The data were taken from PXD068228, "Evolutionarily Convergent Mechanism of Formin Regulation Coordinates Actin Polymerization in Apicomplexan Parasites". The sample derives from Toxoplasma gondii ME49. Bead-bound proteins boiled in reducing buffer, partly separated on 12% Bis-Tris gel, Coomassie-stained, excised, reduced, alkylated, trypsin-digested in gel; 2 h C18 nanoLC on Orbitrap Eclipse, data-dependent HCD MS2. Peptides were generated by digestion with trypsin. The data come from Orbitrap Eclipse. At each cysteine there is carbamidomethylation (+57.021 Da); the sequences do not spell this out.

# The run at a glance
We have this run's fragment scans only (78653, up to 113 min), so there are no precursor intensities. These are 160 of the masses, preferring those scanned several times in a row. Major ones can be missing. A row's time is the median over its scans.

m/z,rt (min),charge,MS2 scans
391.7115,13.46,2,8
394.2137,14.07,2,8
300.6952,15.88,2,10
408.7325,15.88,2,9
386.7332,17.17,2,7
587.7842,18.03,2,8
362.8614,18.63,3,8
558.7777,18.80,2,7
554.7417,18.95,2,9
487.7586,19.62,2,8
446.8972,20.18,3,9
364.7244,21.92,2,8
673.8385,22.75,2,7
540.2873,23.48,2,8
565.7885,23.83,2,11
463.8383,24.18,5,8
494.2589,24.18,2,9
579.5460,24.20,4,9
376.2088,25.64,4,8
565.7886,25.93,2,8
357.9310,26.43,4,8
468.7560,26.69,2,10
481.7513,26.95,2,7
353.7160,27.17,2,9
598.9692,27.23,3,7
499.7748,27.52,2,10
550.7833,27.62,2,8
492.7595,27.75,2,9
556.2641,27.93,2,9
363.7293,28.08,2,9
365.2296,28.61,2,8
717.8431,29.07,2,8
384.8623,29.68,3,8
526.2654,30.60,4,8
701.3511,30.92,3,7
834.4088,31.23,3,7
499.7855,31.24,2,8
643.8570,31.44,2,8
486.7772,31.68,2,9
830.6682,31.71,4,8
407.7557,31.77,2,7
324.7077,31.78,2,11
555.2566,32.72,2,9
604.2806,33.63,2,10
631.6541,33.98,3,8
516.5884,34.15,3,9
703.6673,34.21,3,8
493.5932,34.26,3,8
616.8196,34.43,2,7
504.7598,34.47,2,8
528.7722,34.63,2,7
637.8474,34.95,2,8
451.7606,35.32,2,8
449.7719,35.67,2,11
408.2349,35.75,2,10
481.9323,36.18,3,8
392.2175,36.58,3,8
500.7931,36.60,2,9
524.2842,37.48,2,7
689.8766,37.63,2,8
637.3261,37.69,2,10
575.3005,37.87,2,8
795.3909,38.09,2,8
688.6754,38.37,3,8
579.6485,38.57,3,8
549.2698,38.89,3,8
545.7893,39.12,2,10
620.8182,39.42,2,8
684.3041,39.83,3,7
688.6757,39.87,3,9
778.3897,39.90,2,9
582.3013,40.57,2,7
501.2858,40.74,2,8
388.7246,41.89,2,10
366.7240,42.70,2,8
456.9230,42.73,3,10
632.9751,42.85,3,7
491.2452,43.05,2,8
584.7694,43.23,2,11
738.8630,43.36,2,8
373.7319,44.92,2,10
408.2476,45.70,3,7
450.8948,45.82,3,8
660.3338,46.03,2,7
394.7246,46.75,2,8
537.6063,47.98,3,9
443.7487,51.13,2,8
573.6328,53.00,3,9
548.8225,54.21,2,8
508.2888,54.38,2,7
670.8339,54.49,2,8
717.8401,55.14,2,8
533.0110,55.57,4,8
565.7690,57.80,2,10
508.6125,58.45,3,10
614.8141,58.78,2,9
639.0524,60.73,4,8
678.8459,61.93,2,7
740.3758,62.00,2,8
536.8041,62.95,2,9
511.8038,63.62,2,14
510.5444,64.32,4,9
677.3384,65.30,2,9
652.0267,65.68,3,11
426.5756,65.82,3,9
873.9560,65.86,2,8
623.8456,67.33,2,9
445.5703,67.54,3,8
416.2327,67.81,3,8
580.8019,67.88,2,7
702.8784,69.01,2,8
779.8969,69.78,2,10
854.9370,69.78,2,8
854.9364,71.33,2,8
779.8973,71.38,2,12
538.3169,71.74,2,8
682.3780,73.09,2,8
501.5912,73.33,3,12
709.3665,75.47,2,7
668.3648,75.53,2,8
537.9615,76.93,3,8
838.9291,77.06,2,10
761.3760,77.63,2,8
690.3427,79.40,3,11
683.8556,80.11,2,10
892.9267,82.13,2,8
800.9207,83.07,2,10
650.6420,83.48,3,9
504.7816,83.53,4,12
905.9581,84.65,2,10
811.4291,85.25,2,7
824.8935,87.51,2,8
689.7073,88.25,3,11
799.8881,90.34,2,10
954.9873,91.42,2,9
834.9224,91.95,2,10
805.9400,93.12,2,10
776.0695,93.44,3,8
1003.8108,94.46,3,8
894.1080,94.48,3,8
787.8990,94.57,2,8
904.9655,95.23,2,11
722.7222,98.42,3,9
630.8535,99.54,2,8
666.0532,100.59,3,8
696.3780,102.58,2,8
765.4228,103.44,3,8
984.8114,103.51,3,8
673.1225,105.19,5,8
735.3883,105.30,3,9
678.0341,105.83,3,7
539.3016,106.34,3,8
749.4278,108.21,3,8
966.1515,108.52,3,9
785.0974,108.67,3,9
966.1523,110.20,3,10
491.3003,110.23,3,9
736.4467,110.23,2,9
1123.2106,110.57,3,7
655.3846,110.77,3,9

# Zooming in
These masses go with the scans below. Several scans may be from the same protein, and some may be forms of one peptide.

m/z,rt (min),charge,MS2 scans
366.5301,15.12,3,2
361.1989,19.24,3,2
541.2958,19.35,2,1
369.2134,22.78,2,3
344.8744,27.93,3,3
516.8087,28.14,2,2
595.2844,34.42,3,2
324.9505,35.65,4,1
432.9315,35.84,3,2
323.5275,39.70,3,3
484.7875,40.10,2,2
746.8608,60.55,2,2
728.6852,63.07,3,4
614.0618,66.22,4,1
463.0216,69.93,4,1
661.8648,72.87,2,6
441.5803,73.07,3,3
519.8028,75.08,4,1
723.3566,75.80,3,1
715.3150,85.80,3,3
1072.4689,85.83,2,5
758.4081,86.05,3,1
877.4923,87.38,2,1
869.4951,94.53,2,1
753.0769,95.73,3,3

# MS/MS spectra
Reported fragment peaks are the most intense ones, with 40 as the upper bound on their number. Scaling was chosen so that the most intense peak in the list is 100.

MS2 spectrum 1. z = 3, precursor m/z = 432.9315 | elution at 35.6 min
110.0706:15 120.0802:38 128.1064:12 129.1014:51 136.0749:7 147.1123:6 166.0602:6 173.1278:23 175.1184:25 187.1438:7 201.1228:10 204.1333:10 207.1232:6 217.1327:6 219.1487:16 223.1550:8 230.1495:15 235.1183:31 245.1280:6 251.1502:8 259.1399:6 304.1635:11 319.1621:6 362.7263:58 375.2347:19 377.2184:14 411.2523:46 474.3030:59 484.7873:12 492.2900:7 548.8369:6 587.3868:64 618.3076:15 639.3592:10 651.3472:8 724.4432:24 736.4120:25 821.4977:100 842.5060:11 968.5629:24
Interpretation: VTKFPHIVVTR
Estimated confidence: 99%
Source protein: Thioredoxin, putative (TGME49_209950, A0A125YN61)
Identified fragments: immonium H (110.0706) | immonium F (120.0802) | a(2) (173.1278) | y(1) (175.1184) | b(2) (201.1228) | internal-PH-CO (207.1232) | internal-FP-CO (217.1327) | internal-HI-CO (223.1550) | internal-TK (230.1495) | internal-PH (235.1183) | internal-FP (245.1280) | internal-HI (251.1502) | y(2)-NH3 (259.1399) | y(6)++ (362.7263) | y(3) (375.2347) | internal-TKF (377.2184) | y(7)++ (411.2523) | y(4) (474.3030) | y(8)++ (484.7873) | y(9)++ (548.8369) | y(5) (587.3868) | y(6) (724.4432) | y(7) (821.4977) | y(8) (968.5629)

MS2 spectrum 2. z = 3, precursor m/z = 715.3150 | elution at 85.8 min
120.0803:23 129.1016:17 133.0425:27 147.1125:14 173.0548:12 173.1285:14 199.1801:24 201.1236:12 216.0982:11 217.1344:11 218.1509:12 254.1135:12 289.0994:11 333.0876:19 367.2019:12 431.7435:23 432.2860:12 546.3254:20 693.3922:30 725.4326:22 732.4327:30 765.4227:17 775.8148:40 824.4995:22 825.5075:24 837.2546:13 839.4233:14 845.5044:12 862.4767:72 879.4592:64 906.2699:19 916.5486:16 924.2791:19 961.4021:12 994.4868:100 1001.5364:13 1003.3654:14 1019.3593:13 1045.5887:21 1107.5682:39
Interpretation: DGCSECQSLLDGEFNTLAK
Estimated confidence: 99%
Source protein: Thioredoxin, putative (TGME49_209950, A0A125YN61)
Identified fragments: immonium F (120.0803) | y(1)-H2O (129.1016) | immonium C(cam) (133.0425) | y(1) (147.1125) | b(2) (173.0548) | y(2)-NH3 (201.1236) | internal-QS (216.0982) | y(2) (218.1509) | internal-CQ (289.0994) | b(3) (333.0876) | y(4) (432.2860) | y(5) (546.3254) | y(6) (693.3922) | b(7) (837.2546) | y(8) (879.4592) | b(8)-H2O (906.2699) | b(8) (924.2791) | y(9) (994.4868) | b(9)-H2O (1019.3593) | y(10) (1107.5682)

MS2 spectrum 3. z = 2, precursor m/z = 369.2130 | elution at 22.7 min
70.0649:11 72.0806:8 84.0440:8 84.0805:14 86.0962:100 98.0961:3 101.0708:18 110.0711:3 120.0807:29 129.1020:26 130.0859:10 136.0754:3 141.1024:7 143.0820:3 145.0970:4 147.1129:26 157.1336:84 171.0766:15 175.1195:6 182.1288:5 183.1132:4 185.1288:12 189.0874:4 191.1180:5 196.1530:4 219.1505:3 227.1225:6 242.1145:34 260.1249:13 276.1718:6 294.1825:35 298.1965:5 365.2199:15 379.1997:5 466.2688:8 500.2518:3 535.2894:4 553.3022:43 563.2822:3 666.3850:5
Interpretation: ALSTAFK
Estimated confidence: 99%
Source protein: Thioredoxin, putative (TGME49_209950, A0A125YN61)
Identified fragments: immonium K-NH3 (84.0805) | immonium L/I (86.0962) | immonium F (120.0807) | y(1)-H2O (129.1020) | y(1)-NH3 (130.0859) | y(1) (147.1129) | a(2) (157.1336) | internal-ST-H2O (171.0766) | b(2) (185.1288) | internal-ST (189.0874) | internal-STA-H2O (242.1145) | internal-STA (260.1249) | y(2)-H2O (276.1718) | y(2) (294.1825) | y(3) (365.2199) | y(4) (466.2688) | y(5)-H2O (535.2894) | y(5) (553.3022) | y(6) (666.3850)

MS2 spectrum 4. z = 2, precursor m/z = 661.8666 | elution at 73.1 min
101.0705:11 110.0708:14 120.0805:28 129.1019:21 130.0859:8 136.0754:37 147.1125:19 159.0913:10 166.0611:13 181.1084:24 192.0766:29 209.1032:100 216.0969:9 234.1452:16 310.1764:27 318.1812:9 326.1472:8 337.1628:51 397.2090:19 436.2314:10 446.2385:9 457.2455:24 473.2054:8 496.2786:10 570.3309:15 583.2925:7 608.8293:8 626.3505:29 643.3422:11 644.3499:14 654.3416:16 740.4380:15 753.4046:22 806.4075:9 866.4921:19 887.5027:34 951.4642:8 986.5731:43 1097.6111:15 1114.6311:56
Interpretation: AHQVFAVLFYK
Estimated confidence: 99%
Source protein: Thioredoxin, putative (TGME49_209950, A0A125YN61)
Identified fragments: immonium Q (101.0705) | immonium H (110.0708) | immonium F (120.0805) | y(1)-H2O (129.1019) | y(1)-NH3 (130.0859) | immonium Y (136.0754) | y(1) (147.1125) | a(2) (181.1084) | b(2) (209.1032) | y(2) (310.1764) | internal-VFA (318.1812) | b(3) (337.1628) | b(4) (436.2314) | internal-QVFA (446.2385) | y(3) (457.2455) | y(4) (570.3309) | b(5) (583.2925) | y(10)++ (626.3505) | b(6) (654.3416) | y(6) (740.4380) | b(7) (753.4046) | b(8) (866.4921) | y(7) (887.5027) | y(8) (986.5731) | y(9)-NH3 (1097.6111) | y(9) (1114.6311)

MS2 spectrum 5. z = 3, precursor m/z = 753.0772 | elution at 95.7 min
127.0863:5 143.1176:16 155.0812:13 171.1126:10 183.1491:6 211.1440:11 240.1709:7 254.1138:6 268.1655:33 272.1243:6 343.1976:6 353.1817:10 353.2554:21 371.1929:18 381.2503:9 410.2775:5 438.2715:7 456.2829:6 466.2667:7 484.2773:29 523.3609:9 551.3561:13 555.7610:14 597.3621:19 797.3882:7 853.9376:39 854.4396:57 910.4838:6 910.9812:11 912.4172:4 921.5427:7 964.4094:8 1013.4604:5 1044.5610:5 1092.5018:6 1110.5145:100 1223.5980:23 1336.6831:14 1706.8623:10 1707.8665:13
Interpretation: AVGPLIPSSVIIPTDMKDFEK
Estimated confidence: 90%
Source protein: Thioredoxin, putative (TGME49_209950, A0A125YN61)
Identified fragments: internal-GP-CO (127.0863) | a(2) (143.1176) | internal-GP (155.0812) | b(2) (171.1126) | internal-PL-CO (183.1491) | internal-PL (211.1440) | internal-PSS-H2O (254.1138) | internal-GPL (268.1655) | internal-PSS (272.1243) | internal-PSSV (371.1929) | internal-GPLI (381.2503) | a(5) (410.2775) | b(5) (438.2715) | internal-PSSVI (484.2773) | a(6) (523.3609) | b(6) (551.3561) | y(9)++ (555.7610) | internal-PSSVII (597.3621) | y(6) (797.3882) | y(15)++ (853.9376) | y(15)++ 13C (854.4396) | y(16)++ (910.4838) | y(16)++ 13C (910.9812) | y(7) (912.4172) | b(10) (921.5427) | y(8) (1013.4604) | y(9)-H2O (1092.5018) | y(9) (1110.5145) | y(10) (1223.5980) | y(11) (1336.6831) | y(15) (1706.8623) | y(15) 13C (1707.8665)

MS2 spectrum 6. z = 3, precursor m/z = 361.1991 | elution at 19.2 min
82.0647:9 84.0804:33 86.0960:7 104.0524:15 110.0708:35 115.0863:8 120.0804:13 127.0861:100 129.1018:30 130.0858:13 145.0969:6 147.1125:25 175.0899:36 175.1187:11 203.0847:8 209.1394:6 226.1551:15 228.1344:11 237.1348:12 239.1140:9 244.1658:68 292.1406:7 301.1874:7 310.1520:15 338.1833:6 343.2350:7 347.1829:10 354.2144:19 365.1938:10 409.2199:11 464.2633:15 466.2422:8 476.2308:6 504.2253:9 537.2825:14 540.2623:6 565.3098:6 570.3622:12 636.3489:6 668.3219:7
Interpretation: AMATHVQVPK
Estimated confidence: 99%
Source protein: Thioredoxin, putative (TGME49_209950, A0A125YN61)
Identified fragments: immonium K-NH3 (84.0804) | immonium M (104.0524) | immonium H (110.0708) | y(1)-H2O (129.1018) | y(1)-NH3 (130.0858) | y(1) (147.1125) | a(2) (175.0899) | b(2) (203.0847) | y(2)-H2O (226.1551) | y(2) (244.1658) | internal-ATH-H2O (292.1406) | internal-ATH (310.1520) | internal-THV (338.1833) | y(3) (343.2350) | y(6)++ (354.2144) | internal-HVQ (365.1938) | internal-ATHV (409.2199) | internal-HVQV (464.2633) | internal-THVQ (466.2422) | y(5) (570.3622)

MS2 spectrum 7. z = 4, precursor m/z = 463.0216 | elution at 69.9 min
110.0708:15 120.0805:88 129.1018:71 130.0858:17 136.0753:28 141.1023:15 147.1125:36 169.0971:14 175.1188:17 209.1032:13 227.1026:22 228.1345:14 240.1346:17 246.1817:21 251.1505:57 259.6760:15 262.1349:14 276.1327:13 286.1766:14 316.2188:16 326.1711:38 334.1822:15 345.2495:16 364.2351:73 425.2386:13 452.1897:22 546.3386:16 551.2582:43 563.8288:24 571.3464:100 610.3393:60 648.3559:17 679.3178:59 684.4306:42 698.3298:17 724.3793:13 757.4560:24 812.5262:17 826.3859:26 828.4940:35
Interpretation: LHLVM(ox)INAEKLPEVVK
Estimated confidence: 99%
Source protein: Thioredoxin, putative (TGME49_209950, A0A125YN61)
Identified fragments: immonium H (110.0708) | y(1)-H2O (129.1018) | y(1)-NH3 (130.0858) | y(1) (147.1125) | internal-PE (227.1026) | internal-IN (228.1345) | y(2) (246.1817) | b(2) (251.1505) | y(5)++ (286.1766) | internal-PEV (326.1711) | y(3) (345.2495) | b(3) (364.2351) | internal-PEVV (425.2386) | b(5)-CH4SO (546.3386) | y(10)++ (563.8288) | y(5) (571.3464) | b(5) (610.3393) | y(6) (684.4306) | y(7) (812.5262)

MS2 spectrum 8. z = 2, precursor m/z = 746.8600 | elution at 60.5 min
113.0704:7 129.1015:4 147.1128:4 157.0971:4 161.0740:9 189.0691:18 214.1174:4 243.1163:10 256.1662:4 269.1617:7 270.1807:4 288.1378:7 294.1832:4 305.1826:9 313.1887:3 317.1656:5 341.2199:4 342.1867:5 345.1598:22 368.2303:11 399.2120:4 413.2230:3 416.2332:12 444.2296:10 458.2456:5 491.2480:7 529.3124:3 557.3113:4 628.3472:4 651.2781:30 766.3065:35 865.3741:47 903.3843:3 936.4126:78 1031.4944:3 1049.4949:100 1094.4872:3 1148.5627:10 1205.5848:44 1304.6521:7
Interpretation: GMVGVLAVDCGESAK
Estimated confidence: 99%
Source protein: Thioredoxin, putative (TGME49_209950, A0A125YN61)
Identified fragments: y(1)-H2O (129.1015) | y(1) (147.1128) | internal-VG (157.0971) | a(2) (161.0740) | b(2) (189.0691) | internal-VGV (256.1662) | internal-GVL (270.1807) | b(3) (288.1378) | y(3) (305.1826) | a(4) (317.1656) | internal-GVLA (341.2199) | b(4) (345.1598) | a(5) (416.2332) | b(5) (444.2296) | y(5) (491.2480) | b(6) (557.3113) | b(7) (628.3472) | y(6) (651.2781) | y(7) (766.3065) | y(8) (865.3741) | y(9) (936.4126) | y(10) (1049.4949) | y(11) (1148.5627) | y(12) (1205.5848) | y(13) (1304.6521)

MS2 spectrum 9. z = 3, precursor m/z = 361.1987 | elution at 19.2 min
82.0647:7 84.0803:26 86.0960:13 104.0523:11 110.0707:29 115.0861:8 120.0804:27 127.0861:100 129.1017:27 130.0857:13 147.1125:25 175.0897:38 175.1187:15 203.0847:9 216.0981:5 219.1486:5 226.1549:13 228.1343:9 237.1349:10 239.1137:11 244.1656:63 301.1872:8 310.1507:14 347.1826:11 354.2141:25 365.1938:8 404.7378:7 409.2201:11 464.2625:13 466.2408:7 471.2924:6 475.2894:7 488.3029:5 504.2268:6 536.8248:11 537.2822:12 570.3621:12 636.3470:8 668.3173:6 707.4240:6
Same precursor as scan 6 and at about the same time. Recurring here: scan 6's b(2), y(1), y(2), y(5) and y(6)++.
Interpretation: AMATHVQVPK
Estimated confidence: 99%
Source protein: Thioredoxin, putative (TGME49_209950, A0A125YN61)
Identified fragments: immonium K-NH3 (84.0803) | immonium M (104.0523) | immonium H (110.0707) | y(1)-H2O (129.1017) | y(1)-NH3 (130.0857) | y(1) (147.1125) | a(2) (175.0897) | b(2) (203.0847) | y(2)-H2O (226.1549) | y(2) (244.1656) | internal-ATH (310.1507) | y(6)++ (354.2141) | internal-HVQ (365.1938) | y(7)++ (404.7378) | internal-ATHV (409.2201) | internal-HVQV (464.2625) | internal-THVQ (466.2408) | y(4) (471.2924) | y(5) (570.3621) | y(6) (707.4240)

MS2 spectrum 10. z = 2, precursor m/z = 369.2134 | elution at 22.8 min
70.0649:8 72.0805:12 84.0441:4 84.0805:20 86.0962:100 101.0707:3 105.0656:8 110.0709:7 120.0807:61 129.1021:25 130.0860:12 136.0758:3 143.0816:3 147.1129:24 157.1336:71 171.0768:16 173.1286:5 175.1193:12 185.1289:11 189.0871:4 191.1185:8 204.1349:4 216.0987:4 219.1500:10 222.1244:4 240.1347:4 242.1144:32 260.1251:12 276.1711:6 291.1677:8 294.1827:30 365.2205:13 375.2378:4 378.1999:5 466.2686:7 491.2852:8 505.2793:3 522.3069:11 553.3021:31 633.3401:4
Same precursor as scan 3 and at about the same time. The peaks in common include scan 3's b(2), y(1), y(2), y(3), y(4) and y(5).
Interpretation: ALSTAFK
Estimated confidence: 99%
Source protein: Thioredoxin, putative (TGME49_209950, A0A125YN61)
Identified fragments: immonium K-NH3 (84.0805) | immonium L/I (86.0962) | immonium F (120.0807) | y(1)-H2O (129.1021) | y(1)-NH3 (130.0860) | y(1) (147.1129) | a(2) (157.1336) | internal-ST-H2O (171.0768) | b(2) (185.1289) | internal-ST (189.0871) | internal-STA-H2O (242.1144) | internal-STA (260.1251) | y(2)-H2O (276.1711) | y(2) (294.1827) | y(3) (365.2205) | y(4) (466.2686) | y(5) (553.3021)

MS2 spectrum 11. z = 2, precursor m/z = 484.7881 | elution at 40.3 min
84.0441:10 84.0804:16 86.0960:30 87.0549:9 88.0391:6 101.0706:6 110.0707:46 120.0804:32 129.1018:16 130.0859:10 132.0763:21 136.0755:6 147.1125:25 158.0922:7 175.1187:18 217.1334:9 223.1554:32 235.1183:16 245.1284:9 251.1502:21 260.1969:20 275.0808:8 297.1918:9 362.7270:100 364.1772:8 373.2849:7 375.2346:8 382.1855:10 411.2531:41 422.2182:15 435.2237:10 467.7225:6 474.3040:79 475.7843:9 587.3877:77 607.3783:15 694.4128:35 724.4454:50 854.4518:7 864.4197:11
Relative to scan 1, this peptide measures about 328.21 Da lighter. Shared peaks include that scan's y(1), y(3), y(4), y(5), y(6), y(6)++ and y(7)++.
Interpretation: FPHIVVTR
Estimated confidence: 99%
Source protein: Thioredoxin, putative (TGME49_209950, A0A125YN61)
Identified fragments: immonium L/I (86.0960) | immonium H (110.0707) | immonium F (120.0804) | y(1)-NH3 (158.0922) | y(1) (175.1187) | a(2) (217.1334) | internal-HI-CO (223.1554) | internal-PH (235.1183) | b(2) (245.1284) | internal-HI (251.1502) | y(6)++ (362.7270) | b(3)-H2O (364.1772) | y(3) (375.2346) | b(3) (382.1855) | y(7)++ (411.2531) | y(4) (474.3040) | precursor-H2O++ (475.7843) | y(5) (587.3877) | y(6) (724.4454)

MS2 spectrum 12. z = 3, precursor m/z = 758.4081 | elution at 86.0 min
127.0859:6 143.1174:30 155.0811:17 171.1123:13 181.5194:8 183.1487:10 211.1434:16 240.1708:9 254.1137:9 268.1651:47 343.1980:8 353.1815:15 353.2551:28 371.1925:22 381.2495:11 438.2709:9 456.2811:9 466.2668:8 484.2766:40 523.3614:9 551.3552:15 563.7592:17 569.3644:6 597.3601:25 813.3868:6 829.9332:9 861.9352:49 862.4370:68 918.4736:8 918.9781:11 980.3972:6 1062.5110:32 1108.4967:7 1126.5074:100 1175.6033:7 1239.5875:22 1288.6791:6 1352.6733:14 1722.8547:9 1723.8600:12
Compared with scan 5, the neutral mass is about 15.99 Da heavier. Shared peaks include scan 5's b(2), b(5) and b(6). Moved by the same mass, divided by the ion's charge: that scan's y(6) to 813.3868, y(9) to 1126.5074, y(9)++ to 563.7592, y(10) to 1239.5875, y(11) to 1352.6733.
Interpretation: AVGPLIPSSVIIPTDM(ox)KDFEK
Estimated confidence: 90%
Source protein: Thioredoxin, putative (TGME49_209950, A0A125YN61)
Identified fragments: a(2) (143.1174) | b(2) (171.1123) | internal-GPL (268.1651) | internal-PSSV (371.1925) | internal-GPLI (381.2495) | b(5) (438.2709) | internal-PSSVI (484.2766) | a(6) (523.3614) | b(6) (551.3552) | y(9)++ (563.7592) | internal-PSSVII (597.3601) | y(6) (813.3868) | y(15)-CH4SO++ (829.9332) | y(15)++ (861.9352) | y(15)++ 13C (862.4370) | y(16)++ (918.4736) | y(16)++ 13C (918.9781) | y(9)-CH4SO (1062.5110) | y(9)-H2O (1108.4967) | y(9) (1126.5074) | y(10) (1239.5875) | y(11)-CH4SO (1288.6791) | y(11) (1352.6733) | y(15) (1722.8547) | y(15) 13C (1723.8600)

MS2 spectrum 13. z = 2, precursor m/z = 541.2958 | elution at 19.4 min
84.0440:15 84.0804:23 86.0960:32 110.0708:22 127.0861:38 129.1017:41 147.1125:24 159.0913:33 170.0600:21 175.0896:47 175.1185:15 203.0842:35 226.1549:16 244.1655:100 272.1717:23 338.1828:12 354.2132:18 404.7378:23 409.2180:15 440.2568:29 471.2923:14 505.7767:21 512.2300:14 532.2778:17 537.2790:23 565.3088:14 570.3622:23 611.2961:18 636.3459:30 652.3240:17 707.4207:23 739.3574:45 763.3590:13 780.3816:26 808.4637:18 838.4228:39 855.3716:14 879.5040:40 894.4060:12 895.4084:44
The same neutral mass as scan 6, in a different charge state and at about the same time. The peaks in common include scan 6's b(2), y(1), y(2), y(5) and y(6)++.
Interpretation: AMATHVQVPK
Estimated confidence: 99%
Source protein: Thioredoxin, putative (TGME49_209950, A0A125YN61)
Identified fragments: immonium Q-NH3 (84.0440) | immonium K-NH3 (84.0804) | immonium H (110.0708) | y(1)-H2O (129.1017) | y(1) (147.1125) | a(2) (175.0896) | b(2) (203.0842) | y(2)-H2O (226.1549) | y(2) (244.1655) | internal-THV (338.1828) | y(6)++ (354.2132) | y(7)++ (404.7378) | internal-ATHV (409.2180) | y(8)++ (440.2568) | y(4) (471.2923) | y(9)++ (505.7767) | b(5) (512.2300) | y(5) (570.3622) | b(6) (611.2961) | y(6) (707.4207) | b(7) (739.3574) | y(7) (808.4637) | b(8) (838.4228) | y(8) (879.5040)

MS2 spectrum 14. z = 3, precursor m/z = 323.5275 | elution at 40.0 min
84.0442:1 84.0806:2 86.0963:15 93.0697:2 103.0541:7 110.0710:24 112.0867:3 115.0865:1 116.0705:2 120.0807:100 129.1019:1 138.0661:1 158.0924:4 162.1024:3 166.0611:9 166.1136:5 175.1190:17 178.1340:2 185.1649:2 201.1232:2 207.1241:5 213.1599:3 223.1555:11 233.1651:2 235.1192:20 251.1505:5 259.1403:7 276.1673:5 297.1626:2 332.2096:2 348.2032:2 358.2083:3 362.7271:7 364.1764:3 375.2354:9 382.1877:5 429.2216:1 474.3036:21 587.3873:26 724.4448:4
Same neutral mass as scan 11, at another charge and at about the same time. The peaks in common include scan 11's b(3), y(1), y(3), y(4), y(5), y(6) and y(6)++.
Interpretation: FPHIVVTR
Estimated confidence: 99%
Source protein: Thioredoxin, putative (TGME49_209950, A0A125YN61)
Identified fragments: immonium L/I (86.0963) | immonium H (110.0710) | immonium R-NH3 (112.0867) | immonium F (120.0807) | y(1)-NH3 (158.0924) | y(1) (175.1190) | internal-IV-CO (185.1649) | internal-VT (201.1232) | internal-PH-CO (207.1241) | internal-IV (213.1599) | internal-HI-CO (223.1555) | internal-PH (235.1192) | internal-HI (251.1505) | y(2)-NH3 (259.1403) | y(2) (276.1673) | internal-PHI (348.2032) | y(3)-NH3 (358.2083) | y(6)++ (362.7271) | b(3)-H2O (364.1764) | y(3) (375.2354) | b(3) (382.1877) | y(4) (474.3036) | y(5) (587.3873) | y(6) (724.4448)

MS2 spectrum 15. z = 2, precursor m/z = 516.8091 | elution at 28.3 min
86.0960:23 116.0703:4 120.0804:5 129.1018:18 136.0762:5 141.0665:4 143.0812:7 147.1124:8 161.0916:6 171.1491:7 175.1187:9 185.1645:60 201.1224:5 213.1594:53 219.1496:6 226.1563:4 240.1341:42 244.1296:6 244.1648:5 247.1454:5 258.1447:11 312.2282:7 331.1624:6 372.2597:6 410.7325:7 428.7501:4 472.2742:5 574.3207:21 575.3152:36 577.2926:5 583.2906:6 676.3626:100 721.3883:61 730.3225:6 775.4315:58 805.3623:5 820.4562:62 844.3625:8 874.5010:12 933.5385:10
Interpretation: VLVFSDKPK
Estimated confidence: 99%
Source protein: Thioredoxin, putative (TGME49_209950, A0A125YN61)
Identified fragments: immonium L/I (86.0960) | immonium F (120.0804) | y(1)-H2O (129.1018) | y(1) (147.1124) | a(2) (185.1645) | b(2) (213.1594) | internal-VF-CO (219.1496) | y(2)-H2O (226.1563) | internal-DK (244.1296) | y(2) (244.1648) | internal-VF (247.1454) | b(3) (312.2282) | internal-SDK (331.1624) | y(3) (372.2597) | y(7)++ (410.7325) | y(5) (574.3207) | y(6) (721.3883) | y(7) (820.4562) | y(8) (933.5385)

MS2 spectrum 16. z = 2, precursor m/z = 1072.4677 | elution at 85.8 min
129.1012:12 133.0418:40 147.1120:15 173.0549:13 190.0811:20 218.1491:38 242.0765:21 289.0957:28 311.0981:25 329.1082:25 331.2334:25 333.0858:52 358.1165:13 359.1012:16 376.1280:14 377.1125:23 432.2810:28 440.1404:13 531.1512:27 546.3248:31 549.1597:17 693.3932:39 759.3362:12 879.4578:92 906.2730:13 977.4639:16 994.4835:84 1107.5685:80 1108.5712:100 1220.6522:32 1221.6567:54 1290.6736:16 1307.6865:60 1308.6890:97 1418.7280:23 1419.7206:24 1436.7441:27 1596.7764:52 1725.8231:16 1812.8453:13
The same neutral mass as scan 2, at another charge and at about the same time. Shared peaks include scan 2's y(1), y(2), y(4), y(5), y(6), y(8), y(9) and y(10).
Interpretation: DGCSECQSLLDGEFNTLAK
Estimated confidence: 99%
Source protein: Thioredoxin, putative (TGME49_209950, A0A125YN61)
Identified fragments: y(1)-H2O (129.1012) | immonium C(cam) (133.0418) | y(1) (147.1120) | b(2) (173.0549) | y(2) (218.1491) | internal-CQ (289.0957) | y(3) (331.2334) | b(3) (333.0858) | internal-CQS-H2O (358.1165) | internal-CSE-H2O (359.1012) | internal-CQS (376.1280) | internal-CSE (377.1125) | y(4) (432.2810) | b(5)-H2O (531.1512) | y(5) (546.3248) | b(5) (549.1597) | y(6) (693.3932) | y(8) (879.4578) | b(8)-H2O (906.2730) | y(9)-NH3 (977.4639) | y(9) (994.4835) | y(10) (1107.5685) | y(10) 13C (1108.5712) | y(11) (1220.6522) | y(12) (1307.6865)

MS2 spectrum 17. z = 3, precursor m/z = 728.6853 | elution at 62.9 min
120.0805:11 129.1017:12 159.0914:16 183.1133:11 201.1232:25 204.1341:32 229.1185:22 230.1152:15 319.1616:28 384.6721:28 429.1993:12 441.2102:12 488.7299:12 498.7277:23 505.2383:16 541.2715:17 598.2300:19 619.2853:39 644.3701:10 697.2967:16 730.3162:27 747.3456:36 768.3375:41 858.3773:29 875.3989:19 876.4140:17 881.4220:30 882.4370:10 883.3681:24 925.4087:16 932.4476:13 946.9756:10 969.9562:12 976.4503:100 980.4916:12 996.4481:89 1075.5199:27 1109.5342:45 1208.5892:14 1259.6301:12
Interpretation: IDPM(ox)THDVALVTQQNWDGK
Estimated confidence: 99%
Source protein: Thioredoxin, putative (TGME49_209950, A0A125YN61)
Identified fragments: y(1)-H2O (129.1017) | immonium W (159.0914) | a(2) (201.1232) | y(2) (204.1341) | b(2) (229.1185) | internal-TQ (230.1152) | y(3) (319.1616) | y(7)-H2O++ (429.1993) | y(8)++ (488.7299) | b(9)++ (498.7277) | y(4) (505.2383) | internal-PM(ox)THD (598.2300) | y(5) (619.2853) | internal-PM(ox)THDV (697.2967) | y(6)-NH3 (730.3162) | y(6) (747.3456) | y(7)-NH3 (858.3773) | y(7) (875.3989) | b(8) (925.4087) | b(9)-CH4SO (932.4476) | y(17)-NH3++ (969.9562) | y(8) (976.4503) | b(9) (996.4481) | y(9) (1075.5199) | b(10) (1109.5342) | b(11) (1208.5892) | y(11) (1259.6301)

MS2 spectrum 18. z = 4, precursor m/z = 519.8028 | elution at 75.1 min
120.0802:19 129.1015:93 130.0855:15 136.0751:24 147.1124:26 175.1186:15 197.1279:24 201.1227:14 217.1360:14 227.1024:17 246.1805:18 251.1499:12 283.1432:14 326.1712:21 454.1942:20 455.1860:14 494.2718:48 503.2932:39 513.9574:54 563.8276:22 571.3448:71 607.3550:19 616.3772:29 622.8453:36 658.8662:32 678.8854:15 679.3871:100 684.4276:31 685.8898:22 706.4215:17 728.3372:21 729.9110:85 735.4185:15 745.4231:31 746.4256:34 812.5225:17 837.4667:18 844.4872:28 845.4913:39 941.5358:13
Compared with scan 7, the neutral mass is about 227.12 Da heavier. The peaks in common include that scan's y(1), y(2), y(5), y(6), y(7) and y(10)++. Shifted by that mass: scan 7's b(5) to 837.4667 (b(7) here).
Interpretation: DKLHLVMINAEKLPEVVK
Estimated confidence: 99%
Source protein: Thioredoxin, putative (TGME49_209950, A0A125YN61)
Identified fragments: y(1)-H2O (129.1015) | y(1)-NH3 (130.0855) | y(1) (147.1124) | b(2)-NH3 (227.1024) | y(2) (246.1805) | internal-PEV (326.1712) | b(4) (494.2718) | y(10)++ (563.8276) | y(5) (571.3448) | b(5) (607.3550) | y(6) (684.4276) | y(12)++ (685.8898) | b(6) (706.4215) | y(13)++ (735.4185) | y(7) (812.5225) | b(7) (837.4667)

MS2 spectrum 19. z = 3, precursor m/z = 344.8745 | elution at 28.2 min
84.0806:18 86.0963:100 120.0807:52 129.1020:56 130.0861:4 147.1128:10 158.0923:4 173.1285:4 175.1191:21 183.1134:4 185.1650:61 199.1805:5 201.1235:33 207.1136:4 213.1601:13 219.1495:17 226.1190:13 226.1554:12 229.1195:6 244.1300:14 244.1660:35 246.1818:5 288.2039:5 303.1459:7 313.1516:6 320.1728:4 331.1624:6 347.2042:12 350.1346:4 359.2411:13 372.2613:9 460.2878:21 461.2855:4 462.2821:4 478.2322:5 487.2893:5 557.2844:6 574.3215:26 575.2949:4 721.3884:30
Same neutral mass as scan 15, in a different charge state and at about the same time. Shared peaks include that scan's b(2), y(1), y(2), y(3), y(5) and y(6).
Interpretation: VLVFSDKPK
Estimated confidence: 99%
Source protein: Thioredoxin, putative (TGME49_209950, A0A125YN61)
Identified fragments: immonium K-NH3 (84.0806) | immonium L/I (86.0963) | immonium F (120.0807) | y(1)-H2O (129.1020) | y(1)-NH3 (130.0861) | y(1) (147.1128) | a(2) (185.1650) | b(2) (213.1601) | y(2)-H2O (226.1554) | internal-DK (244.1300) | y(2) (244.1660) | internal-SDK-H2O (313.1516) | internal-SDK (331.1624) | internal-FSD (350.1346) | y(3) (372.2613) | internal-FSDK (478.2322) | y(4) (487.2893) | y(5) (574.3215) | y(6) (721.3884)

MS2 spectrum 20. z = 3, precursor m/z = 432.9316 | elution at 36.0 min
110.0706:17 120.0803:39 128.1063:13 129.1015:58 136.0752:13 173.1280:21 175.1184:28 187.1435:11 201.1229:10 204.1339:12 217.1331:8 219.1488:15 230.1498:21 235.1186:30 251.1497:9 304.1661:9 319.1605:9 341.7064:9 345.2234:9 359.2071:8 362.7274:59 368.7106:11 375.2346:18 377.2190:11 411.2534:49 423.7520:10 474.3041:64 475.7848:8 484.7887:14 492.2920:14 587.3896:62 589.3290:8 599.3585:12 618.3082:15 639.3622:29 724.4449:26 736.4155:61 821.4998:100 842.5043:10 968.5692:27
Same precursor as scan 1 and at about the same time. Shared peaks include that scan's y(4), y(5), y(6), y(6)++, y(7), y(7)++, y(8) and y(8)++.
Interpretation: VTKFPHIVVTR
Estimated confidence: 99%
Source protein: Thioredoxin, putative (TGME49_209950, A0A125YN61)
Identified fragments: immonium H (110.0706) | immonium F (120.0803) | a(2) (173.1280) | y(1) (175.1184) | b(2) (201.1229) | internal-TK (230.1498) | internal-PH (235.1186) | internal-HI (251.1497) | internal-TKF-H2O (359.2071) | y(6)++ (362.7274) | y(3) (375.2346) | internal-TKF (377.2190) | y(7)++ (411.2534) | y(4) (474.3041) | y(8)-H2O++ (475.7848) | y(8)++ (484.7887) | y(5) (587.3896) | y(10)++ (599.3585) | y(6) (724.4449) | y(7) (821.4998) | y(8) (968.5692)

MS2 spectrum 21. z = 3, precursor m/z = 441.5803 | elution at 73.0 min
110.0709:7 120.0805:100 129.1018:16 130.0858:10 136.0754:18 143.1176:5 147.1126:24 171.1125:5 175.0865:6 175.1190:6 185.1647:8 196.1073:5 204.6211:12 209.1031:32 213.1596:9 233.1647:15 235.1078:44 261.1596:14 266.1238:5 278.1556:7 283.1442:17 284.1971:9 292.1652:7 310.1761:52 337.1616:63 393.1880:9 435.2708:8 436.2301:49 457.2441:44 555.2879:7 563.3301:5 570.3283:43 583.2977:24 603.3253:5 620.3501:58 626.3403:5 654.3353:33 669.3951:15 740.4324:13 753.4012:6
Same neutral mass as scan 4, in a different charge state and at about the same time. Recurring here: that scan's b(5), b(6), b(7), y(1), y(2), y(3), y(4) and y(6).
Interpretation: AHQVFAVLFYK
Estimated confidence: 99%
Source protein: Thioredoxin, putative (TGME49_209950, A0A125YN61)
Identified fragments: immonium H (110.0709) | immonium F (120.0805) | y(1)-H2O (129.1018) | y(1)-NH3 (130.0858) | immonium Y (136.0754) | internal-AV-CO (143.1176) | y(1) (147.1126) | internal-AV (171.1125) | internal-VL-CO (185.1647) | b(2) (209.1031) | internal-VL (213.1596) | internal-LF-CO (233.1647) | internal-LF (261.1596) | internal-HQ (266.1238) | b(5)-H2O++ (283.1442) | internal-AVL (284.1971) | y(2)-H2O (292.1652) | y(2) (310.1761) | b(3) (337.1616) | b(4) (436.2301) | y(3) (457.2441) | y(4) (570.3283) | b(5) (583.2977) | a(6) (626.3403) | b(6) (654.3353) | y(5) (669.3951) | y(6) (740.4324) | b(7) (753.4012)

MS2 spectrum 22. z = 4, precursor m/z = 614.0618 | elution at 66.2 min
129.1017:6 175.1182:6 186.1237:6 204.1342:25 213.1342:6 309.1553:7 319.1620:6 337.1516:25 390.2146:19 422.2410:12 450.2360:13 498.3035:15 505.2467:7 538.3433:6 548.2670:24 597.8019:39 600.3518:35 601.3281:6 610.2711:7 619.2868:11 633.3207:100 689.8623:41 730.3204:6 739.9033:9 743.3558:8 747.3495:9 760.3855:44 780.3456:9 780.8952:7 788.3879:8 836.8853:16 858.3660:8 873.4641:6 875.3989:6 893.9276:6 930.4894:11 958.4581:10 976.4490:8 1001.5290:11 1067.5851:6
Relative to scan 17, the neutral mass is about 269.18 Da heavier. The peaks in common include that scan's y(2), y(3), y(4), y(5), y(6), y(7) and y(8). Moved by the same mass, divided by the ion's charge: scan 17's b(2) to 498.3035 (b(4) here), b(9)++ to 633.3207 (b(11)++ here).
Interpretation: IRIDPM(ox)THDVALVTQQNWDGK
Estimated confidence: 99%
Source protein: Thioredoxin, putative (TGME49_209950, A0A125YN61)
Identified fragments: y(1)-H2O (129.1017) | y(2)-H2O (186.1237) | y(2) (204.1342) | y(3) (319.1620) | b(4) (498.3035) | y(4) (505.2467) | b(9)++ (548.2670) | b(10)++ (597.8019) | y(5) (619.2868) | b(11)++ (633.3207) | b(12)++ (689.8623) | y(6)-NH3 (730.3204) | y(6) (747.3495) | y(7)-NH3 (858.3660) | y(7) (875.3989) | y(8) (976.4490)

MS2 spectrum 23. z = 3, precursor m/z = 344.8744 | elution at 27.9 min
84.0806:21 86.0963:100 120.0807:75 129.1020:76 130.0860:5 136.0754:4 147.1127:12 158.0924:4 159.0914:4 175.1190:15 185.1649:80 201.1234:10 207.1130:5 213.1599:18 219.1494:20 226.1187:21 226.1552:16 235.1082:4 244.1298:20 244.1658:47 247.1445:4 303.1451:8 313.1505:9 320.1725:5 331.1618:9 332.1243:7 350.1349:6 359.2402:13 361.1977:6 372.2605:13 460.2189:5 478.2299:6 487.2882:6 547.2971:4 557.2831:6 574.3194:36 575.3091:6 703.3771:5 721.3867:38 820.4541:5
The same precursor as scan 19 and at about the same time. The peaks in common include that scan's b(2), y(1), y(2), y(3), y(4), y(5) and y(6).
Interpretation: VLVFSDKPK
Estimated confidence: 99%
Source protein: Thioredoxin, putative (TGME49_209950, A0A125YN61)
Identified fragments: immonium K-NH3 (84.0806) | immonium L/I (86.0963) | immonium F (120.0807) | y(1)-H2O (129.1020) | y(1)-NH3 (130.0860) | y(1) (147.1127) | a(2) (185.1649) | internal-FS-CO (207.1130) | b(2) (213.1599) | internal-VF-CO (219.1494) | y(2)-H2O (226.1552) | internal-FS (235.1082) | internal-DK (244.1298) | y(2) (244.1658) | internal-VF (247.1445) | internal-SDK-H2O (313.1505) | internal-SDK (331.1618) | internal-FSD-H2O (332.1243) | internal-FSD (350.1349) | y(6)++ (361.1977) | y(3) (372.2605) | internal-FSDK (478.2299) | y(4) (487.2882) | y(5) (574.3194) | y(6)-H2O (703.3771) | y(6) (721.3867) | y(7) (820.4541)

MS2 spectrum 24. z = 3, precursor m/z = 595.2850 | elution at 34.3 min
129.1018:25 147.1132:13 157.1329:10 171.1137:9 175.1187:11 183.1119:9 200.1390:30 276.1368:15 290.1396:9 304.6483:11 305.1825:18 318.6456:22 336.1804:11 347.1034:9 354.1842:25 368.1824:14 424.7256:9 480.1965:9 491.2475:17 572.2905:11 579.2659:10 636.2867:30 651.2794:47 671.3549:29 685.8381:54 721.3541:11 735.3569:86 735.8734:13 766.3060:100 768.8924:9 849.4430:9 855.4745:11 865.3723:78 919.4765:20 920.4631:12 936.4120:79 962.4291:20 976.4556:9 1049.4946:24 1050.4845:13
Against scan 8, this peptide measures about 291.13 Da heavier. Recurring here: that scan's y(1), y(3), y(5), y(6), y(7), y(8), y(9) and y(10). Shifted by that mass: that scan's b(2) to 480.1965 (b(4) here), b(3) to 579.2659 (b(5) here), b(4) to 636.2867 (b(6) here), b(5) to 735.3569 (b(7) here), b(7) to 919.4765 (b(9) here).
Interpretation: M(ox)KGM(ox)VGVLAVDCGESAK
Estimated confidence: 99%
Source protein: Thioredoxin, putative (TGME49_209950, A0A125YN61)
Identified fragments: y(1)-H2O (129.1018) | y(1) (147.1132) | internal-AV (171.1137) | y(2)-H2O (200.1390) | b(2) (276.1368) | b(5)++ (290.1396) | y(3) (305.1825) | b(6)++ (318.6456) | internal-CGE (347.1034) | b(7)++ (368.1824) | b(8)++ (424.7256) | b(4) (480.1965) | y(5) (491.2475) | b(6)-CH4SO (572.2905) | b(5) (579.2659) | b(6) (636.2867) | y(6) (651.2794) | b(7)-CH4SO (671.3549) | b(7) (735.3569) | y(7) (766.3060) | b(9)-CH4SO (855.4745) | y(8) (865.3723) | b(9) (919.4765) | y(9) (936.4120) | y(10) (1049.4946)

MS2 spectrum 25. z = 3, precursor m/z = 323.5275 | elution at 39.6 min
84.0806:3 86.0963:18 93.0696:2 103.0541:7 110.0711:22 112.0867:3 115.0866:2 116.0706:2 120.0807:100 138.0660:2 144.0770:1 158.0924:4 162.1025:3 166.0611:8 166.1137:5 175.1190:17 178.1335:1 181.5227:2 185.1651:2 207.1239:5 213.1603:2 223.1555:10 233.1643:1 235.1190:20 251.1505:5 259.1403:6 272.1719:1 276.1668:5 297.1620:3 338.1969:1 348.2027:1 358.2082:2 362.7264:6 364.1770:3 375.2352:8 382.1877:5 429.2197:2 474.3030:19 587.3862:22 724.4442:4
The same precursor as scan 14 and at about the same time. Recurring here: that scan's b(3), y(1), y(2), y(3), y(4), y(5), y(6) and y(6)++.
Interpretation: FPHIVVTR
Estimated confidence: 99%
Source protein: Thioredoxin, putative (TGME49_209950, A0A125YN61)
Identified fragments: immonium L/I (86.0963) | immonium H (110.0711) | immonium R-NH3 (112.0867) | immonium F (120.0807) | y(1)-NH3 (158.0924) | y(1) (175.1190) | internal-IV-CO (185.1651) | internal-PH-CO (207.1239) | internal-IV (213.1603) | internal-HI-CO (223.1555) | internal-PH (235.1190) | internal-HI (251.1505) | y(2)-NH3 (259.1403) | y(2) (276.1668) | internal-PHI (348.2027) | y(3)-NH3 (358.2082) | y(6)++ (362.7264) | b(3)-H2O (364.1770) | y(3) (375.2352) | b(3) (382.1877) | y(4) (474.3030) | y(5) (587.3862) | y(6) (724.4442)

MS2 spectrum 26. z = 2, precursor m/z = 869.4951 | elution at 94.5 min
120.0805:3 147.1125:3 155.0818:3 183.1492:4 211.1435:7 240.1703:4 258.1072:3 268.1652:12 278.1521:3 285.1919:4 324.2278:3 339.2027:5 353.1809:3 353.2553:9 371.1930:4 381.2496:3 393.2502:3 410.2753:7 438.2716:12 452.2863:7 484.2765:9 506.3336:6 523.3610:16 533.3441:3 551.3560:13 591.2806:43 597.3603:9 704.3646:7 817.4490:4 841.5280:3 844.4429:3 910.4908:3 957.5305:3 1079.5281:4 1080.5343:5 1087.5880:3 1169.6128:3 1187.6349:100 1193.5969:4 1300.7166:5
Compared with scan 5, the neutral mass is about 519.23 Da lighter. Shared peaks include scan 5's b(5) and b(6). Shifted by that mass: that scan's y(6) to 278.1521 (y(2) here), y(9) to 591.2806 (y(5) here), y(10) to 704.3646 (y(6) here), y(11) to 817.4490 (y(7) here), y(15) to 1187.6349 (y(11) here).
Interpretation: AVGPLIPSSVIIPTDMK
Estimated confidence: 90%
Source protein: Thioredoxin, putative (TGME49_209950, A0A125YN61)
Identified fragments: y(1) (147.1125) | internal-GP (155.0818) | internal-PL-CO (183.1492) | internal-PL (211.1435) | internal-GPL (268.1652) | y(2) (278.1521) | internal-PLI (324.2278) | internal-PSSV (371.1930) | internal-GPLI (381.2496) | a(5) (410.2753) | b(5) (438.2716) | internal-PSSVI (484.2765) | a(6) (523.3610) | b(6)-H2O (533.3441) | b(6) (551.3560) | y(5) (591.2806) | internal-PSSVII (597.3603) | y(6) (704.3646) | y(7) (817.4490) | y(11)-H2O (1169.6128) | y(11) (1187.6349) | y(12) (1300.7166)

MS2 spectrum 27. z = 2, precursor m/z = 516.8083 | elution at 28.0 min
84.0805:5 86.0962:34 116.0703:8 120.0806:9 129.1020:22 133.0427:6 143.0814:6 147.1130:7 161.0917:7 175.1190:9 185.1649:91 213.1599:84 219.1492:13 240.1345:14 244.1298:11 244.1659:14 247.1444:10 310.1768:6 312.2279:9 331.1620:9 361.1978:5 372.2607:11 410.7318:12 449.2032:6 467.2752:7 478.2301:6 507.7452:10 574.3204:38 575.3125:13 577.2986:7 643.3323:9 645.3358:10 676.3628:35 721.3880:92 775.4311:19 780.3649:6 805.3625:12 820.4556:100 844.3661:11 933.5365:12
Same neutral mass as scan 19, in a different charge state and at about the same time. Recurring here: scan 19's b(2), y(1), y(2), y(3), y(5) and y(6).
Interpretation: VLVFSDKPK
Estimated confidence: 99%
Source protein: Thioredoxin, putative (TGME49_209950, A0A125YN61)
Identified fragments: immonium K-NH3 (84.0805) | immonium L/I (86.0962) | immonium F (120.0806) | y(1)-H2O (129.1020) | y(1) (147.1130) | a(2) (185.1649) | b(2) (213.1599) | internal-VF-CO (219.1492) | internal-DK (244.1298) | y(2) (244.1659) | internal-VF (247.1444) | b(3) (312.2279) | internal-SDK (331.1620) | y(6)++ (361.1978) | y(3) (372.2607) | y(7)++ (410.7318) | internal-VFSD (449.2032) | y(8)++ (467.2752) | internal-FSDK (478.2301) | y(5) (574.3204) | y(6) (721.3880) | y(7) (820.4556) | y(8) (933.5365)

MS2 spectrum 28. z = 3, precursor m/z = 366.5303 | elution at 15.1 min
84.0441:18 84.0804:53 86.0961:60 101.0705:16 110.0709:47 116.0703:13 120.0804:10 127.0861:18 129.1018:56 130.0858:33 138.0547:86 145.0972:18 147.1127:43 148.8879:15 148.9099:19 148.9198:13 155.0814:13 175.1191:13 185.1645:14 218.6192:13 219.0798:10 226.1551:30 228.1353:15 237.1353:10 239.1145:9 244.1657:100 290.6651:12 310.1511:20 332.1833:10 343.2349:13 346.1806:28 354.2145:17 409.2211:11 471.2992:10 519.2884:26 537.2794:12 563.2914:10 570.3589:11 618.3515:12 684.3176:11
Against scan 13, the neutral mass is about 15.99 Da heavier. Shared peaks include scan 13's y(1), y(2), y(4), y(5) and y(6)++. Shifted by that mass: scan 13's b(2) to 219.0798.
Interpretation: AM(ox)ATHVQVPK
Estimated confidence: 99%
Source protein: Thioredoxin, putative (TGME49_209950, A0A125YN61)
Identified fragments: immonium Q-NH3 (84.0441) | immonium K-NH3 (84.0804) | immonium Q (101.0705) | immonium H (110.0709) | y(1)-H2O (129.1018) | y(1)-NH3 (130.0858) | y(1) (147.1127) | b(2)-CH4SO (155.0814) | b(2) (219.0798) | y(2)-H2O (226.1551) | y(2) (244.1657) | internal-ATH (310.1511) | y(3) (343.2349) | y(6)++ (354.2145) | internal-ATHV (409.2211) | y(4) (471.2992) | b(6)-CH4SO (563.2914) | y(5) (570.3589)

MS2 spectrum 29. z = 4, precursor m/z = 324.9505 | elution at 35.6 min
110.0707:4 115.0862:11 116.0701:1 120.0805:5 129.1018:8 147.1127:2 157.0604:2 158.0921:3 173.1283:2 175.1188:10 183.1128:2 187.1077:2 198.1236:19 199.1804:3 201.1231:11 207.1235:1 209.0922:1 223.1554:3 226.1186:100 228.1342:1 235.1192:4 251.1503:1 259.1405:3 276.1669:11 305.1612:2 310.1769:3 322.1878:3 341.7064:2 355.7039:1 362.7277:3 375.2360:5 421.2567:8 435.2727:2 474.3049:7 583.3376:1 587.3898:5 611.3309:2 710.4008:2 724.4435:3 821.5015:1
Same neutral mass as scan 20, at another charge and at about the same time. Recurring here: scan 20's b(2), y(1), y(3), y(4), y(5), y(6), y(6)++ and y(7).
Interpretation: VTKFPHIVVTR
Estimated confidence: 99%
Source protein: Thioredoxin, putative (TGME49_209950, A0A125YN61)
Identified fragments: immonium H (110.0707) | immonium F (120.0805) | y(1)-NH3 (158.0921) | a(2) (173.1283) | y(1) (175.1188) | b(2)-H2O (183.1128) | b(2) (201.1231) | y(2)-NH3 (259.1405) | y(2) (276.1669) | b(6)++ (355.7039) | y(6)++ (362.7277) | y(3) (375.2360) | y(4) (474.3049) | y(5) (587.3898) | b(6) (710.4008) | y(6) (724.4435) | y(7) (821.5015)

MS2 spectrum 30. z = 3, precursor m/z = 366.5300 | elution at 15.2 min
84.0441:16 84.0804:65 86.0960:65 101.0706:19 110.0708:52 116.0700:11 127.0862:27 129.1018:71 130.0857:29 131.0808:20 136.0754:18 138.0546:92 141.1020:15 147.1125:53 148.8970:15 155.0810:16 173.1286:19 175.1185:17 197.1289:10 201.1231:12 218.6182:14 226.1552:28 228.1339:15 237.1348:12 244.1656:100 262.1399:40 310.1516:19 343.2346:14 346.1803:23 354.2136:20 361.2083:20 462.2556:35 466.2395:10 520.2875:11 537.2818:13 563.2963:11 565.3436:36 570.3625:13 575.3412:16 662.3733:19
Same precursor as scan 28 and at about the same time. Recurring here: scan 28's y(1), y(2), y(3), y(5) and y(6)++.
Interpretation: AM(ox)ATHVQVPK
Estimated confidence: 99%
Source protein: Thioredoxin, putative (TGME49_209950, A0A125YN61)
Identified fragments: immonium Q-NH3 (84.0441) | immonium K-NH3 (84.0804) | immonium Q (101.0706) | immonium H (110.0708) | y(1)-H2O (129.1018) | y(1)-NH3 (130.0857) | y(1) (147.1125) | b(2)-CH4SO (155.0810) | y(2)-H2O (226.1552) | y(2) (244.1656) | internal-ATH (310.1516) | y(3) (343.2346) | y(6)++ (354.2136) | internal-THVQ (466.2395) | b(6)-CH4SO (563.2963) | y(5) (570.3625)

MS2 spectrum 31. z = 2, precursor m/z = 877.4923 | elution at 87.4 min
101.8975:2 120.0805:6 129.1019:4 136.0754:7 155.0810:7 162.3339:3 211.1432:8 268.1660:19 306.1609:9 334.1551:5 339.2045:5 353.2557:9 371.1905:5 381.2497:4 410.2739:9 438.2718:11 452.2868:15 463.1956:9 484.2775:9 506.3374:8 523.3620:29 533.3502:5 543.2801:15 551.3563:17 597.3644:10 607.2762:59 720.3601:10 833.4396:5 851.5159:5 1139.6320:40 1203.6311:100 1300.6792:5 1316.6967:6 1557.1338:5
Compared with scan 26, this peptide measures about 15.99 Da heavier. Shared peaks include scan 26's b(5) and b(6). Moved by the same mass: scan 26's y(5) to 607.2762, y(6) to 720.3601, y(7) to 833.4396, y(11) to 1203.6311.
Interpretation: AVGPLIPSSVIIPTDM(ox)K
Estimated confidence: 90%
Source protein: Thioredoxin, putative (TGME49_209950, A0A125YN61)
Identified fragments: y(1)-H2O (129.1019) | internal-GP (155.0810) | internal-PL (211.1432) | internal-GPL (268.1660) | internal-PSSV (371.1905) | internal-GPLI (381.2497) | a(5) (410.2739) | b(5) (438.2718) | internal-PSSVI (484.2775) | a(6) (523.3620) | b(6)-H2O (533.3502) | y(5)-CH4SO (543.2801) | b(6) (551.3563) | internal-PSSVII (597.3644) | y(5) (607.2762) | y(6) (720.3601) | y(7) (833.4396) | y(11)-CH4SO (1139.6320) | y(11) (1203.6311)

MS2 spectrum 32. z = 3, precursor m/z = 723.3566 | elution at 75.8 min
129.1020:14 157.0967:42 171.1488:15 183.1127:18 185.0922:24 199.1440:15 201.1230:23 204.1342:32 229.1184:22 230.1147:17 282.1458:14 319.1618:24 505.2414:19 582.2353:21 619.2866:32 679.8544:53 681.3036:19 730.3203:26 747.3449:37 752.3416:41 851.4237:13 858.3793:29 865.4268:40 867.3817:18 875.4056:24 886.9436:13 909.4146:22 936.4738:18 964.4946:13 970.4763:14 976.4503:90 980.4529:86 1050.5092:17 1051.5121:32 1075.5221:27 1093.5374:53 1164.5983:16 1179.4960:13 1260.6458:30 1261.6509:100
Compared with scan 17, the neutral mass is about 15.99 Da lighter. Shared peaks include scan 17's y(2), y(3), y(4), y(5), y(6), y(7), y(8) and y(9). Shifted by that mass: scan 17's b(8) to 909.4146, b(9) to 980.4529, b(10) to 1093.5374.
Interpretation: IDPMTHDVALVTQQNWDGK
Estimated confidence: 99%
Source protein: Thioredoxin, putative (TGME49_209950, A0A125YN61)
Identified fragments: y(1)-H2O (129.1020) | a(2) (201.1230) | y(2) (204.1342) | b(2) (229.1184) | internal-TQ (230.1147) | y(3) (319.1618) | y(4) (505.2414) | internal-PMTHD (582.2353) | y(5) (619.2866) | y(12)++ (679.8544) | internal-PMTHDV (681.3036) | y(6)-NH3 (730.3203) | y(6) (747.3449) | y(7)-NH3 (858.3793) | y(7) (875.4056) | b(8) (909.4146) | y(17)++ (970.4763) | y(8) (976.4503) | b(9) (980.4529) | y(9) (1075.5221) | b(10) (1093.5374)

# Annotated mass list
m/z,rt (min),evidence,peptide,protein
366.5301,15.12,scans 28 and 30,AM(ox)ATHVQVPK,"Thioredoxin, putative (A0A125YN61)"
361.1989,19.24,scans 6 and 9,AMATHVQVPK,"Thioredoxin, putative (A0A125YN61)"
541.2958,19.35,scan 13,AMATHVQVPK,"Thioredoxin, putative (A0A125YN61)"
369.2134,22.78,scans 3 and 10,ALSTAFK,"Thioredoxin, putative (A0A125YN61)"
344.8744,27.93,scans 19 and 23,VLVFSDKPK,"Thioredoxin, putative (A0A125YN61)"
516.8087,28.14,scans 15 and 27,VLVFSDKPK,"Thioredoxin, putative (A0A125YN61)"
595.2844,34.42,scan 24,M(ox)KGM(ox)VGVLAVDCGESAK,"Thioredoxin, putative (A0A125YN61)"
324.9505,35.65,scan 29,VTKFPHIVVTR,"Thioredoxin, putative (A0A125YN61)"
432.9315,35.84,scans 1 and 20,VTKFPHIVVTR,"Thioredoxin, putative (A0A125YN61)"
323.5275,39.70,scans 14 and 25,FPHIVVTR,"Thioredoxin, putative (A0A125YN61)"
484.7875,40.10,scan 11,FPHIVVTR,"Thioredoxin, putative (A0A125YN61)"
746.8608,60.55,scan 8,GMVGVLAVDCGESAK,"Thioredoxin, putative (A0A125YN61)"
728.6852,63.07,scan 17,IDPM(ox)THDVALVTQQNWDGK,"Thioredoxin, putative (A0A125YN61)"
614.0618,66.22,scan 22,IRIDPM(ox)THDVALVTQQNWDGK,"Thioredoxin, putative (A0A125YN61)"
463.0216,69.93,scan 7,LHLVM(ox)INAEKLPEVVK,"Thioredoxin, putative (A0A125YN61)"
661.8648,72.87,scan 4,AHQVFAVLFYK,"Thioredoxin, putative (A0A125YN61)"
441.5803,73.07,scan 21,AHQVFAVLFYK,"Thioredoxin, putative (A0A125YN61)"
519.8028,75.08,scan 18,DKLHLVMINAEKLPEVVK,"Thioredoxin, putative (A0A125YN61)"
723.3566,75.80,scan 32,IDPMTHDVALVTQQNWDGK,"Thioredoxin, putative (A0A125YN61)"
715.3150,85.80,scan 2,DGCSECQSLLDGEFNTLAK,"Thioredoxin, putative (A0A125YN61)"
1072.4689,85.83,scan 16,DGCSECQSLLDGEFNTLAK,"Thioredoxin, putative (A0A125YN61)"
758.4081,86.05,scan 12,AVGPLIPSSVIIPTDM(ox)KDFEK,"Thioredoxin, putative (A0A125YN61)"
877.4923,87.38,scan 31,AVGPLIPSSVIIPTDM(ox)K,"Thioredoxin, putative (A0A125YN61)"
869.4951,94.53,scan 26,AVGPLIPSSVIIPTDMK,"Thioredoxin, putative (A0A125YN61)"
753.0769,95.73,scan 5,AVGPLIPSSVIIPTDMKDFEK,"Thioredoxin, putative (A0A125YN61)"

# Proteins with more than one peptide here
- Scans 1, 2, 3, 4, 5, 6, 7, 8, 9, 10, 11, 12, 13, 14, 15, 16, 17, 18, 19, 20, 21, 22, 23, 24, 25, 26, 27, 28, 29, 30, 31 and 32: 15 peptides of Thioredoxin, putative (TGME49_209950, A0A125YN61). These scans cover residues 26-46, 52-81, 83-99, 137-176, 183-207 and 211-221 of its 424 residues.